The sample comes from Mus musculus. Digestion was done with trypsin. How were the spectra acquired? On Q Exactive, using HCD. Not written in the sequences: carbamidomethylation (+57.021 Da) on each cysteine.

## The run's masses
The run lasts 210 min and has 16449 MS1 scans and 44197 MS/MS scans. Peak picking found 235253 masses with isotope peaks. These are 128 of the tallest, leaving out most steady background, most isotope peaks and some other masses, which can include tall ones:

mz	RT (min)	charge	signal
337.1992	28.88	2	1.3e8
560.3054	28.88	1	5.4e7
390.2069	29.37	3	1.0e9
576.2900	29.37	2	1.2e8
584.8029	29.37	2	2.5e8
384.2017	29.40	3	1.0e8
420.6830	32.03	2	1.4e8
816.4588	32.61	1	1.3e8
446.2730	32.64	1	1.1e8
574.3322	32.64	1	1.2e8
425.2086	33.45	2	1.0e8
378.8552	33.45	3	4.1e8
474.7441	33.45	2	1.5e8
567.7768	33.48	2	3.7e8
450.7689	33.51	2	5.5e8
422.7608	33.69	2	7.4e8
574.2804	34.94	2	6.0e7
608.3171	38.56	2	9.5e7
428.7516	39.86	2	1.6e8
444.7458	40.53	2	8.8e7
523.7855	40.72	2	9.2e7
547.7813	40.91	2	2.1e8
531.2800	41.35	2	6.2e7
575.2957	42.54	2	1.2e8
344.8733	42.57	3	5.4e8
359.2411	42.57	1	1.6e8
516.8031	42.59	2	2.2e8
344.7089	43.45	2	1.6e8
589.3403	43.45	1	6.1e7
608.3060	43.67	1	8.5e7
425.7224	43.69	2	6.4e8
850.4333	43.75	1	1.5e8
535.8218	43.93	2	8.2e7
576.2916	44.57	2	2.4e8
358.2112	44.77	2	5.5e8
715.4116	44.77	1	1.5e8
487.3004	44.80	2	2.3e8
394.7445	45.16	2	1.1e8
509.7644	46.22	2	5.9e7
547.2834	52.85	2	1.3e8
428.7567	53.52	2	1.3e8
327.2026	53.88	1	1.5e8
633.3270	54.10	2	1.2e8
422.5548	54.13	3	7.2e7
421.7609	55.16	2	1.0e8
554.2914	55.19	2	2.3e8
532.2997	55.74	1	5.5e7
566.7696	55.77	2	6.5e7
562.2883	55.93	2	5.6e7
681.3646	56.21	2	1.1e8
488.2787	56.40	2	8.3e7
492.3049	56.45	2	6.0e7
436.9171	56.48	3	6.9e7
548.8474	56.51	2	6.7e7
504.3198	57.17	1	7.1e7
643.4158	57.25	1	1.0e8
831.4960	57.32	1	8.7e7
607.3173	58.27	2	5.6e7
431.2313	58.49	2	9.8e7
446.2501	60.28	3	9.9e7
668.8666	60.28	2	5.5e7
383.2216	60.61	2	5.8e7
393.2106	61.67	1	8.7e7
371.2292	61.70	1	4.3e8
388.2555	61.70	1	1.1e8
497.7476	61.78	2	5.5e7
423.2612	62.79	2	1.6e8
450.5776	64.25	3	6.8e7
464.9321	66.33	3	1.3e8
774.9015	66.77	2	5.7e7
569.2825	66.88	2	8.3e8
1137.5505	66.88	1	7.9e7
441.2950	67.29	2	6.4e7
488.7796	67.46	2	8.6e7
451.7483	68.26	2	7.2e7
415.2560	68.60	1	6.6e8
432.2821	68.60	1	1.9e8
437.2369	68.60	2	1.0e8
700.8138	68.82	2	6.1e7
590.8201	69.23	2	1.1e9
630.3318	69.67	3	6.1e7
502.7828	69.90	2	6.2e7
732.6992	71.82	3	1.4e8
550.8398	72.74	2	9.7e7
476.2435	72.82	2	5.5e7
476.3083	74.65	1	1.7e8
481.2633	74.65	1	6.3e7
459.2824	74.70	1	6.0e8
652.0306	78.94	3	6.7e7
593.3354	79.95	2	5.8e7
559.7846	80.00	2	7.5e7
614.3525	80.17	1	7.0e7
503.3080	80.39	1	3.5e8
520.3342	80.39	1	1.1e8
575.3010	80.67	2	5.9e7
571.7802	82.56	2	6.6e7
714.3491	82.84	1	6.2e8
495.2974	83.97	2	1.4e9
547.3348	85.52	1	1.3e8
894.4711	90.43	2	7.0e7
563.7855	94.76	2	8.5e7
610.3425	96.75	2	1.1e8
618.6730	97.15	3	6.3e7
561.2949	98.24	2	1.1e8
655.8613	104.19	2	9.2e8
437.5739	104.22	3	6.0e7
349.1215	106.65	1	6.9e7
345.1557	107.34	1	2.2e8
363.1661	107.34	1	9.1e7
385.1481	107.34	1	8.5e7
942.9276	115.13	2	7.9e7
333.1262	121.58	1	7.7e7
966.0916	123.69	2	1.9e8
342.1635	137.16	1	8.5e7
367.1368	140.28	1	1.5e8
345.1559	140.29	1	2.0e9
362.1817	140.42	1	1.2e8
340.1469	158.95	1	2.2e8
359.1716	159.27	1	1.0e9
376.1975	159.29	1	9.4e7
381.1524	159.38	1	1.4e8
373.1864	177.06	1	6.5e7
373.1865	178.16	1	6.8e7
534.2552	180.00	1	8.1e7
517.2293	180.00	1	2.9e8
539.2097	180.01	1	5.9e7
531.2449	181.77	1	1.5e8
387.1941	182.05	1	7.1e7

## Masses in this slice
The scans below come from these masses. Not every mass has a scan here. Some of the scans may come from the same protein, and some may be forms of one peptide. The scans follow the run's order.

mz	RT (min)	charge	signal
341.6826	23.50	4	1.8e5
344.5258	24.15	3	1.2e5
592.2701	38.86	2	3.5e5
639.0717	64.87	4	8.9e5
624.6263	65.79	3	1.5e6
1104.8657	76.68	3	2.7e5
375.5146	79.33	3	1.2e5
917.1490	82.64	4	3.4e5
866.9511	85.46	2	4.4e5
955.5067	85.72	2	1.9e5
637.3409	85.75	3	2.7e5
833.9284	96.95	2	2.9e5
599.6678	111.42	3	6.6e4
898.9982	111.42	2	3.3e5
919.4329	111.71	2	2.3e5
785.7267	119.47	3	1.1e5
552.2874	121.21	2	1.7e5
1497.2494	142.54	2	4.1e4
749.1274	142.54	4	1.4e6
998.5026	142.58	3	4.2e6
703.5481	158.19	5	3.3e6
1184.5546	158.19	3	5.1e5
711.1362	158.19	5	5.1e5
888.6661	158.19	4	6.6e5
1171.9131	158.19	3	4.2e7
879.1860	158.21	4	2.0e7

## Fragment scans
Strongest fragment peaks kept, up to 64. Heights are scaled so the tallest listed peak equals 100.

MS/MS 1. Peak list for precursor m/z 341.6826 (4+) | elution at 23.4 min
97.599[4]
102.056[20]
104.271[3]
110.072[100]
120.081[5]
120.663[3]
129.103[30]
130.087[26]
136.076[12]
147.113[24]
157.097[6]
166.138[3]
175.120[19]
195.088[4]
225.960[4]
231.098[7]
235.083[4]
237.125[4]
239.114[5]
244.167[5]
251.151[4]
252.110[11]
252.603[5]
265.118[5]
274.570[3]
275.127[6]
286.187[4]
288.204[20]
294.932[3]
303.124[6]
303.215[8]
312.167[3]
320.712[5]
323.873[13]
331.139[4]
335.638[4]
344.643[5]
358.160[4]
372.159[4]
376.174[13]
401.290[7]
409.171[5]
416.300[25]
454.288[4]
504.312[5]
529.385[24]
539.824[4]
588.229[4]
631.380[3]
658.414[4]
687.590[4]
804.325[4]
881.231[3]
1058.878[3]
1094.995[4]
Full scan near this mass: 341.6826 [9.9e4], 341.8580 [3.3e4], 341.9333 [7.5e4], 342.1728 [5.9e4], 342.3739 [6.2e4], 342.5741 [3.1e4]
Fragment ions: 147.113 (y1), 303.215 (y2), 416.300 (y3), 529.385 (y4), 239.114 (b2), 376.174 (b3), 303.124 (b5^2+), 129.103 (y1-H2O), 130.087 (y1-NH3), 286.187 (y2-NH3), 320.712 (y5-H2O^2+), 358.160 (b3-H2O), 344.643 (b6-H2O^2+), 409.171 (b7-H2O^2+), 231.098 (int. TE), 252.110 (int. HN), 275.127 (int. HH), 102.056 (imm. E), 110.072 (imm. H)
Matches:
1. THHNDTELIRK - 0.99

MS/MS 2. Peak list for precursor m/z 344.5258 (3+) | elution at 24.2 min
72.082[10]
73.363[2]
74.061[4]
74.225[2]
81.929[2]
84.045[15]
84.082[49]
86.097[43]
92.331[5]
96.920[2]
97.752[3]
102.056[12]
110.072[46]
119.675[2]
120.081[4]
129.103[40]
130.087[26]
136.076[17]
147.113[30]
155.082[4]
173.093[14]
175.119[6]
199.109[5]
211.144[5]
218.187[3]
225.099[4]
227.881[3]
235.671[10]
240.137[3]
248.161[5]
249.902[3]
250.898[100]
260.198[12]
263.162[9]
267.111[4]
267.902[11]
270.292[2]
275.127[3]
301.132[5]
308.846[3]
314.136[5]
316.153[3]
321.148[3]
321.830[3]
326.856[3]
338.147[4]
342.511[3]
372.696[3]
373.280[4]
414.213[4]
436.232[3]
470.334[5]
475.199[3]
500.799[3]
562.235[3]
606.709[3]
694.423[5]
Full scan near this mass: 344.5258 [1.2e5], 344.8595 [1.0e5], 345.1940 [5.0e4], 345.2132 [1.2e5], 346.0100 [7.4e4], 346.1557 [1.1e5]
Fragment ions: 147.113 (y1), 74.061 (y1^2+), 260.198 (y2), 373.280 (y3), 470.334 (y4), 235.671 (y4^2+), 694.423 (y6), 338.147 (b3), 475.199 (b4), 562.235 (b5), 129.103 (y1-H2O), 130.087 (y1-NH3), 321.148 (b6-H2O^2+), 173.093 (a2), 84.045 (imm. E-H2O), 84.082 (imm. K-NH3), 86.097 (imm. L/I), 102.056 (imm. E), 110.072 (imm. H)
Matches:
1. AEHHSPLLK - 0.90

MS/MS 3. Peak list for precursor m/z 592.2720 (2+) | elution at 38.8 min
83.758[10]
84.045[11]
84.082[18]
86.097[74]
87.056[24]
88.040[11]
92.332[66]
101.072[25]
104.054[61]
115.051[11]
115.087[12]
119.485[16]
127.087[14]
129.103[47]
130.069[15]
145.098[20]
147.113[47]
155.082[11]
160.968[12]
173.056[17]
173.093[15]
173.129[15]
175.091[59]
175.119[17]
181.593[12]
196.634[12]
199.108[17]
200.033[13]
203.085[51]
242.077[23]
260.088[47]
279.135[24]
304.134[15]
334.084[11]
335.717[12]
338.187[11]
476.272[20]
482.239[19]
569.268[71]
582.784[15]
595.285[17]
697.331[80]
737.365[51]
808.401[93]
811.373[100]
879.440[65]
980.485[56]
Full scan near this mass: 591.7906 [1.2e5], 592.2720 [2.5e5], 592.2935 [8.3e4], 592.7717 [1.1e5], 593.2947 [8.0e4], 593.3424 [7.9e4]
Fragment ions: 175.119 (y1), 338.187 (y2), 482.239 (y4), 569.268 (y5), 697.331 (y6), 811.373 (y7), 173.056 (b2), 260.088 (b3), 242.077 (b3-H2O), 88.040 (a1), 84.045 (imm. Q-NH3), 86.097 (imm. L/I), 87.056 (imm. N), 101.072 (imm. Q)
Matches:
1. DGSLNQSSGYR - 0.99

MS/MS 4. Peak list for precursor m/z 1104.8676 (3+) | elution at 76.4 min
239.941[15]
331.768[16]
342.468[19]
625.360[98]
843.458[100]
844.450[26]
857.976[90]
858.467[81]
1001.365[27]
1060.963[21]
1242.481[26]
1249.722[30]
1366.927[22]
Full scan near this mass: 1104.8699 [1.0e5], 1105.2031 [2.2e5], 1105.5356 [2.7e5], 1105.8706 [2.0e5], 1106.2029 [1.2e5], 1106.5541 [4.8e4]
Fragment ions: 843.458 (y8), 1249.722 (y12), 625.360 (y12^2+), 857.976 (y17^2+), 1001.365 (b8), 1242.481 (b11)
Matches:
1. EETHCTQDGPSPTTGPPSPSPPLVPTNPTVSK - 0.60

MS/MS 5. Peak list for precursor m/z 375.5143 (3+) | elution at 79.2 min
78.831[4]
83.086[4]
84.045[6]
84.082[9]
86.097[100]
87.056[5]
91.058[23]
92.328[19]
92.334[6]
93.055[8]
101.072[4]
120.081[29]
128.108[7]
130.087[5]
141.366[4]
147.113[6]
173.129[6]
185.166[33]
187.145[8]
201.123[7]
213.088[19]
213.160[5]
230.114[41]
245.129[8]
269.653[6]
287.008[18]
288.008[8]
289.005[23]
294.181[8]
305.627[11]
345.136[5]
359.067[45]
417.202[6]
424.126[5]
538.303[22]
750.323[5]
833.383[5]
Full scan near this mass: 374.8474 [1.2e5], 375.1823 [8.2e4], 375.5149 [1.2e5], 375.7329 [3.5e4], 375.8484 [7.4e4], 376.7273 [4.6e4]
Fragment ions: -
Matches: no peptide assigned

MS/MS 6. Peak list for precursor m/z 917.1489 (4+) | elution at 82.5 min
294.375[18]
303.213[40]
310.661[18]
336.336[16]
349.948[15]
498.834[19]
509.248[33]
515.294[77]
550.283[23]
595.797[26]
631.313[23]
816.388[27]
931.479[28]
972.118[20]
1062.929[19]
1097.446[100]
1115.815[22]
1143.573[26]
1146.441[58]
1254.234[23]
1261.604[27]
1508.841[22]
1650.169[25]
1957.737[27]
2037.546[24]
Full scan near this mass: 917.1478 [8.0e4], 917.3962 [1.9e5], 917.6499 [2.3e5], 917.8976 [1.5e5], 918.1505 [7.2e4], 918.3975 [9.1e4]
Fragment ions: -
Matches: no reliable match

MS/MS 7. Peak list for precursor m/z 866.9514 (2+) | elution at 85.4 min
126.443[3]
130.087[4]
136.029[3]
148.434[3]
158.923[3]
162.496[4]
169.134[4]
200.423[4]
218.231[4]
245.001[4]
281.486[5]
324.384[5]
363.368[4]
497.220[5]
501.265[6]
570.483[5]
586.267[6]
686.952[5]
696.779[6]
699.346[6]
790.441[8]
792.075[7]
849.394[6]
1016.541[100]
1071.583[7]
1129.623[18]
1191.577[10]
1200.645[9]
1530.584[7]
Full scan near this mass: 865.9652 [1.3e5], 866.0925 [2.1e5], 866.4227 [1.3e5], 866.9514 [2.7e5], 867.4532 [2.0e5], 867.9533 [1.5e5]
Fragment ions: 790.441 (y8), 1016.541 (y10), 1129.623 (y11), 1200.645 (y12), 586.267 (b7-H2O), 699.346 (b8-H2O)
Matches:
1. GTMATAALPESGSSLALR - 0.60

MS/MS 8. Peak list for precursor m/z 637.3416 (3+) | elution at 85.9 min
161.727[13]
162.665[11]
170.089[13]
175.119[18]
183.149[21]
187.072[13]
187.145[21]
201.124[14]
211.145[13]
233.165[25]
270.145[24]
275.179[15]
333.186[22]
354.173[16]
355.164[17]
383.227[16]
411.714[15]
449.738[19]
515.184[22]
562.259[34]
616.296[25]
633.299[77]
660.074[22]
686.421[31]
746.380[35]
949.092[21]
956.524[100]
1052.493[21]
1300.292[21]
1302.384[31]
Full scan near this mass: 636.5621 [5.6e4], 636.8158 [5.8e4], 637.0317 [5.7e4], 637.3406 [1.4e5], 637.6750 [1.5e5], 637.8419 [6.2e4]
Fragment ions: 175.119 (y1), 333.186 (y3), 562.259 (y5), 633.299 (y6), 746.380 (y7), 956.524 (y9), 270.145 (b3-H2O), 383.227 (b4-H2O), 183.149 (int. PL-CO), 187.072 (int. GE), 201.124 (int. VT), 211.145 (int. PL), 355.164 (int. PAGE)
Matches:
1. SVTIQAPAGEPLLANDSAR - 0.90

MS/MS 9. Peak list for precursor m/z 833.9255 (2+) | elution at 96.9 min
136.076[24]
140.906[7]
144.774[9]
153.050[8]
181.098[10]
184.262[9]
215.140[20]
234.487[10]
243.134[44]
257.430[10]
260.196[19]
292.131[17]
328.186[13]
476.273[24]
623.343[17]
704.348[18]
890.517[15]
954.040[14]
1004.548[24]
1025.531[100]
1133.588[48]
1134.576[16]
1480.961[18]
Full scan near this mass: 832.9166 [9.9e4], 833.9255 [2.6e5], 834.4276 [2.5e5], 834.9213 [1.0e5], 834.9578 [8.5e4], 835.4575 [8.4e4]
Fragment ions: 260.196 (y2), 476.273 (y4), 623.343 (y5), 1004.548 (y9), 1133.588 (y10), 243.134 (b2), 704.348 (y12-NH3^2+), 215.140 (a2), 292.131 (int. YQ), 136.076 (imm. Y)
Matches:
1. LEYQENGPLFSELK - 0.90

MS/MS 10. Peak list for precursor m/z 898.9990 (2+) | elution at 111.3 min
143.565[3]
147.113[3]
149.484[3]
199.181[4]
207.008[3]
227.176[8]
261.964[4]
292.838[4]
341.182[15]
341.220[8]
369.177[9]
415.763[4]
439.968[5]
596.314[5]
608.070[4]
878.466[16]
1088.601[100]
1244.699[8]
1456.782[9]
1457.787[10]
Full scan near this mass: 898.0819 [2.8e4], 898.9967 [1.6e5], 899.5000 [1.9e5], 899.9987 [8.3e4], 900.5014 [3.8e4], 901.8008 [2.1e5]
Fragment ions: 147.113 (y1), 878.466 (y8), 1088.601 (y10), 1244.699 (y12), 1456.782 (y14), 227.176 (b2), 341.220 (b3), 199.181 (a2), 369.177 (int. PDGV), 1457.787 (y14 isotope)
Matches:
1. ILNPDGVPLGPLEFSTK - 0.90

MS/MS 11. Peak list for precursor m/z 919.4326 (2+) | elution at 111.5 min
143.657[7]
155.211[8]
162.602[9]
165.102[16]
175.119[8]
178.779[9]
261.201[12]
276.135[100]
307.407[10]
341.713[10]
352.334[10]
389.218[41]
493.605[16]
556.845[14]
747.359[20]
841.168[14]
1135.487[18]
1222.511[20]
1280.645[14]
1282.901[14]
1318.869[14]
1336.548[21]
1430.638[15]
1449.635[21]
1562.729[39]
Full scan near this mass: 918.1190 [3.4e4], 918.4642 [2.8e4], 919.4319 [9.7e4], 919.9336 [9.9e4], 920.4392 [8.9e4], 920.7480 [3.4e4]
Fragment ions: 175.119 (y1), 747.359 (y5), 1135.487 (y9), 1222.511 (y10), 1336.548 (y11), 1449.635 (y12), 1562.729 (y13), 276.135 (b2), 389.218 (b3)
Matches:
1. FQILNSSEGDWWEAR - 0.99

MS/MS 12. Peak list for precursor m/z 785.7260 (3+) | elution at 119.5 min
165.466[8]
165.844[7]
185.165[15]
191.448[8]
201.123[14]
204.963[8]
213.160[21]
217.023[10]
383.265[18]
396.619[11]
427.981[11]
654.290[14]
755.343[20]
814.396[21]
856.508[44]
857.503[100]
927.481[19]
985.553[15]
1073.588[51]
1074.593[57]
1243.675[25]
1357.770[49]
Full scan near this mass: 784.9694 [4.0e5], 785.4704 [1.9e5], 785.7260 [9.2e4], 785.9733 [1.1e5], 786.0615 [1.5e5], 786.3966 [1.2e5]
Fragment ions: 654.290 (y5), 755.343 (y6), 814.396 (b8), 927.481 (b9)
Matches:
1. TPSETLGQILFGEQVTSCPYK - 0.60

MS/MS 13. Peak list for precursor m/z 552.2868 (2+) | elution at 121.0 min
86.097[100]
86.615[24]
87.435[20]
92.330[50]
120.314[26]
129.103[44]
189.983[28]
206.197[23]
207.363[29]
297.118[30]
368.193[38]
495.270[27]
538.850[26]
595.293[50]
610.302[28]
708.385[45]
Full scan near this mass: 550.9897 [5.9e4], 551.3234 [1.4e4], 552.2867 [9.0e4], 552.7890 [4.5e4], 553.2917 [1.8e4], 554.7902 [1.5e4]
Fragment ions: 610.302 (y5), 595.293 (b6), 708.385 (b7), 86.097 (imm. L/I)
Matches:
1. KGHNGTIEFT - 0.50

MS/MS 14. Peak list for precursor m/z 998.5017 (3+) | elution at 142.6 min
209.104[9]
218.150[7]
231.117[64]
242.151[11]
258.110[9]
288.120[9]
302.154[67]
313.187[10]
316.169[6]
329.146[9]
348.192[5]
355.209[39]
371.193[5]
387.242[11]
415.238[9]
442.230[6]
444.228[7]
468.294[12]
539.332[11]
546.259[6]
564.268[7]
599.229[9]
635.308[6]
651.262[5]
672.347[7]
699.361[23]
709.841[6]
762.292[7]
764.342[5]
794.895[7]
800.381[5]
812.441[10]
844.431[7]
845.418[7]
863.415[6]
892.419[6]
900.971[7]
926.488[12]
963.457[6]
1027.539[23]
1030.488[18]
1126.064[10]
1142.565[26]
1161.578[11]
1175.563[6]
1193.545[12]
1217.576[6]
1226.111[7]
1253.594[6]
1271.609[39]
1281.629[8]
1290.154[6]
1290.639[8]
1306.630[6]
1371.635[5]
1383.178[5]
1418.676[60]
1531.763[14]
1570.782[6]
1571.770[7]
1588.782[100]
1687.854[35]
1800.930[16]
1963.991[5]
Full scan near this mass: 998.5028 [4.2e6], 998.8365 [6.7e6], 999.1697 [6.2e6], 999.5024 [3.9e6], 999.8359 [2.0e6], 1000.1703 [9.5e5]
Fragment ions: 218.150 (y2), 355.209 (y3), 468.294 (y4), 539.332 (y5), 699.361 (y6), 812.441 (y7), 926.488 (y8), 1027.539 (y9), 1142.565 (y10), 1271.609 (y11), 1418.676 (y12), 709.841 (y12^2+), 1531.763 (y13), 1588.782 (y14), 794.895 (y14^2+), 1687.854 (y15), 844.431 (y15^2+), 1800.930 (y16), 900.971 (y16^2+), 1963.991 (y17), 1126.064 (y20^2+), 1161.578 (y21^2+), 1226.111 (y22^2+), 231.117 (b2), 302.154 (b3), 415.238 (b4), 672.347 (b6), 1030.488 (b10), 1193.545 (b11), 1306.630 (b12), 1253.594 (y11-H2O), 1570.782 (y14-H2O), 1571.770 (y14-NH3), 1217.576 (y22-NH3^2+), 387.242 (a4), 209.104 (int. HA), 242.151 (int. LQ), 258.110 (int. QE), 288.120 (int. EAS), 313.187 (int. ALQ), 316.169 (int. MAL), 329.146 (int. QEA), 348.192 (int. AYL), 371.193 (int. LQE), 442.230 (int. ALQE), 444.228 (int. MALQ)
Matches:
1. VMALQEASEAYLVGLFEDTNLCAIHAK - 0.99

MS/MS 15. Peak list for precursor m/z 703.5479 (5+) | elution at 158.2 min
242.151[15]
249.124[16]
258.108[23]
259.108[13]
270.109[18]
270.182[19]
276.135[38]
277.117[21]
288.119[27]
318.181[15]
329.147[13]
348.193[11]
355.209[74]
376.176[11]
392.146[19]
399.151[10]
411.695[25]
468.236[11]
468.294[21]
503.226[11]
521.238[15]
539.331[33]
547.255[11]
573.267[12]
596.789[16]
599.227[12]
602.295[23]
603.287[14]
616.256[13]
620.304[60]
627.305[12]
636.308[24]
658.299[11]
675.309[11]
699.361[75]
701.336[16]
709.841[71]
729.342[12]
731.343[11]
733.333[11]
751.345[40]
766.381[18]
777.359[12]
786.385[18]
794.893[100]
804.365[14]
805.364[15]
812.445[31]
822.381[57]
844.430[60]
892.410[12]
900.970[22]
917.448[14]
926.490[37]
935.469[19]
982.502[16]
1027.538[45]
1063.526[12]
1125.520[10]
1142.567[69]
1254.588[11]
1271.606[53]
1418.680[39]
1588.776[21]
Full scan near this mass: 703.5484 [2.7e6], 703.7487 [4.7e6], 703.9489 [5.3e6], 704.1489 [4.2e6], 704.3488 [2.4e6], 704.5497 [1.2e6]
Compared with scan 14, the neutral mass is about 520.22 Da heavier. Recurring here: scan 14's y10, y11, y12, y12^2+, y14, y14^2+, y15^2+ and y16^2+. Shifted by that mass: scan 14's b2 to 751.345 (b7 here), b3 to 822.381 (b8 here), b4 to 935.469 (b9 here).
Fragment ions: 355.209 (y3), 468.294 (y4), 539.331 (y5), 699.361 (y6), 812.445 (y7), 926.490 (y8), 1027.538 (y9), 1142.567 (y10), 1271.606 (y11), 636.308 (y11^2+), 1418.680 (y12), 709.841 (y12^2+), 766.381 (y13^2+), 1588.776 (y14), 794.893 (y14^2+), 844.430 (y15^2+), 900.970 (y16^2+), 982.502 (y17^2+), 276.135 (b2), 521.238 (b5), 620.304 (b6), 751.345 (b7), 822.381 (b8), 935.469 (b9), 1063.526 (b10), 1254.588 (y11-NH3), 627.305 (y11-H2O^2+), 786.385 (y14-NH3^2+), 259.108 (b2-NH3), 503.226 (b5-H2O), 602.295 (b6-H2O), 733.333 (b7-H2O), 804.365 (b8-H2O), 805.364 (b8-NH3), 917.448 (b9-H2O), 242.151 (int. LQ), 249.124 (int. FE-CO), 258.108 (int. QE), 270.109 (int. EAS-H2O), 270.182 (int. LVG), 277.117 (int. FE), 288.119 (int. EAS), 318.181 (int. GLF), 329.147 (int. QEA), 348.193 (int. AYL), 392.146 (int. FED)
Matches:
1. FQSSAVMALQEASEAYLVGLFEDTNLCAIHAK - 0.99

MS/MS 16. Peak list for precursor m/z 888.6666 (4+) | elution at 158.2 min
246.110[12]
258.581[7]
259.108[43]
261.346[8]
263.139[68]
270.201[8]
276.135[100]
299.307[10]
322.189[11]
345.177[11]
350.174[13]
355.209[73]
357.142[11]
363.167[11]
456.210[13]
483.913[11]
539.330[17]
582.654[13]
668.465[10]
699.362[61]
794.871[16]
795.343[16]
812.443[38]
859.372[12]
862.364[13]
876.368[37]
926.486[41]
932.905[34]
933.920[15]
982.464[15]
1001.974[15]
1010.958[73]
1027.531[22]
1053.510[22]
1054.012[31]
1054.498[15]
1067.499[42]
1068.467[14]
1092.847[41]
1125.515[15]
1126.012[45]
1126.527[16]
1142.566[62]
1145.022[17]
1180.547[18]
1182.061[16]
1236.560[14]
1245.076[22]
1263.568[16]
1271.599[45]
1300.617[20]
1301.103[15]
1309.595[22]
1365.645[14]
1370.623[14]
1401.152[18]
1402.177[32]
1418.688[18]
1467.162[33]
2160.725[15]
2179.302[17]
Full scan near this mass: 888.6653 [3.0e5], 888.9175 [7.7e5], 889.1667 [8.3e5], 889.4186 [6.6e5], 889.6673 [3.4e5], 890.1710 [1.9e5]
Relative to scan 15, this peptide measures about 37.93 Da heavier. The peaks in common include that scan's y5, y6, y7, y8, y9, y10, y11 and y12.
Fragment ions: 355.209 (y3), 539.330 (y5), 699.362 (y6), 812.443 (y7), 926.486 (y8), 1027.531 (y9), 1142.566 (y10), 1271.599 (y11), 1418.688 (y12), 1145.022 (y20^2+), 1180.547 (y21^2+), 1245.076 (y22^2+), 1365.645 (y24^2+), 1401.152 (y25^2+), 1092.847 (y30^3+), 276.135 (b2), 363.167 (b3), 1236.560 (y22-NH3^2+), 259.108 (b2-NH3), 246.110 (int. SSA), 322.189 (int. AIH), 345.177 (int. SSAV)
Matches:
1. FQSSAVMALQEASEAYLVGLFEDTNLCAIHAK, carrying a calcium ion in place of two protons (+37.947 Da) at an undetermined site - 0.90

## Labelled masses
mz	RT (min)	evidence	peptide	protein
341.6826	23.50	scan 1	THHNDTELIRK	Gmps
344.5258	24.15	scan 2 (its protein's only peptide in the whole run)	AEHHSPLLK	Pex12 (rests on one peptide)
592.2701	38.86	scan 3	DGSLNQSSGYR	Fyn
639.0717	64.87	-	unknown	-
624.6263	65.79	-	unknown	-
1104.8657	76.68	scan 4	EETHCTQDGPSPTTGPPSPSPPLVPTNPTVSK (uncertain)	Lamp1, if the peptide is right
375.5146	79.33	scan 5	unknown	-
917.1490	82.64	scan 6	unknown	-
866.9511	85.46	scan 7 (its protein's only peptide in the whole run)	GTMATAALPESGSSLALR (uncertain)	Tmem242, if the peptide is right (rests on one peptide)
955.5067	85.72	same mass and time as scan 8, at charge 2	SVTIQAPAGEPLLANDSAR	Vangl1
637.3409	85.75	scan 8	SVTIQAPAGEPLLANDSAR	Vangl1
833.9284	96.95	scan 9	LEYQENGPLFSELK	Vrk2
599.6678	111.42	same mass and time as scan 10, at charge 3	ILNPDGVPLGPLEFSTK	Vrk2
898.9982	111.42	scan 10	ILNPDGVPLGPLEFSTK	Vrk2
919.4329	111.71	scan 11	FQILNSSEGDWWEAR	Fyn
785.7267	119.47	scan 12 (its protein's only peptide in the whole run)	TPSETLGQILFGEQVTSCPYK (uncertain)	Tm9sf5, if the peptide is right (rests on one peptide)
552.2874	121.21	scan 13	KGHNGTIEFT (only a guess)	Vrk2, if the peptide is right
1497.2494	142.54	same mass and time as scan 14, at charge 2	VMALQEASEAYLVGLFEDTNLCAIHAK	H3c2
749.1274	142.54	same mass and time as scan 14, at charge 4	VMALQEASEAYLVGLFEDTNLCAIHAK	H3c2
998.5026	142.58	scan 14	VMALQEASEAYLVGLFEDTNLCAIHAK	H3c2
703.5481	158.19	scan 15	FQSSAVMALQEASEAYLVGLFEDTNLCAIHAK	H3c2
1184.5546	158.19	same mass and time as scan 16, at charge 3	FQSSAVMALQEASEAYLVGLFEDTNLCAIHAK and a calcium ion in place of two protons (+37.947 Da), position not fixed by the fragments	H3c2
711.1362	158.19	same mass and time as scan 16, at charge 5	FQSSAVMALQEASEAYLVGLFEDTNLCAIHAK, carrying a calcium ion in place of two protons (+37.947 Da) at an undetermined site	H3c2
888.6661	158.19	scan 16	FQSSAVMALQEASEAYLVGLFEDTNLCAIHAK plus a calcium ion in place of two protons (+37.947 Da), site not determined	H3c2
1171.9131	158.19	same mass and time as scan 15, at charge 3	FQSSAVMALQEASEAYLVGLFEDTNLCAIHAK	H3c2
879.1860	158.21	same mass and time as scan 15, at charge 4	FQSSAVMALQEASEAYLVGLFEDTNLCAIHAK	H3c2

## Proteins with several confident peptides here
- Scans 3 and 11: 2 peptides of Tyrosine-protein kinase Fyn (Fyn, P39688). These scans cover residues 19-29 and 109-123 of its 537 residues.
- Scans 9 and 10: 2 peptides of Serine/threonine-protein kinase VRK2 (Vrk2, Q8BN21). These scans cover residues 62-75 and 312-328 of its 503 residues. Scan 13 may belong here too.
- Scans 14, 15 and 16: 2 peptides of Histone H3.2 (H3c2, P84228). These scans cover residues 85-116 of its 136 residues.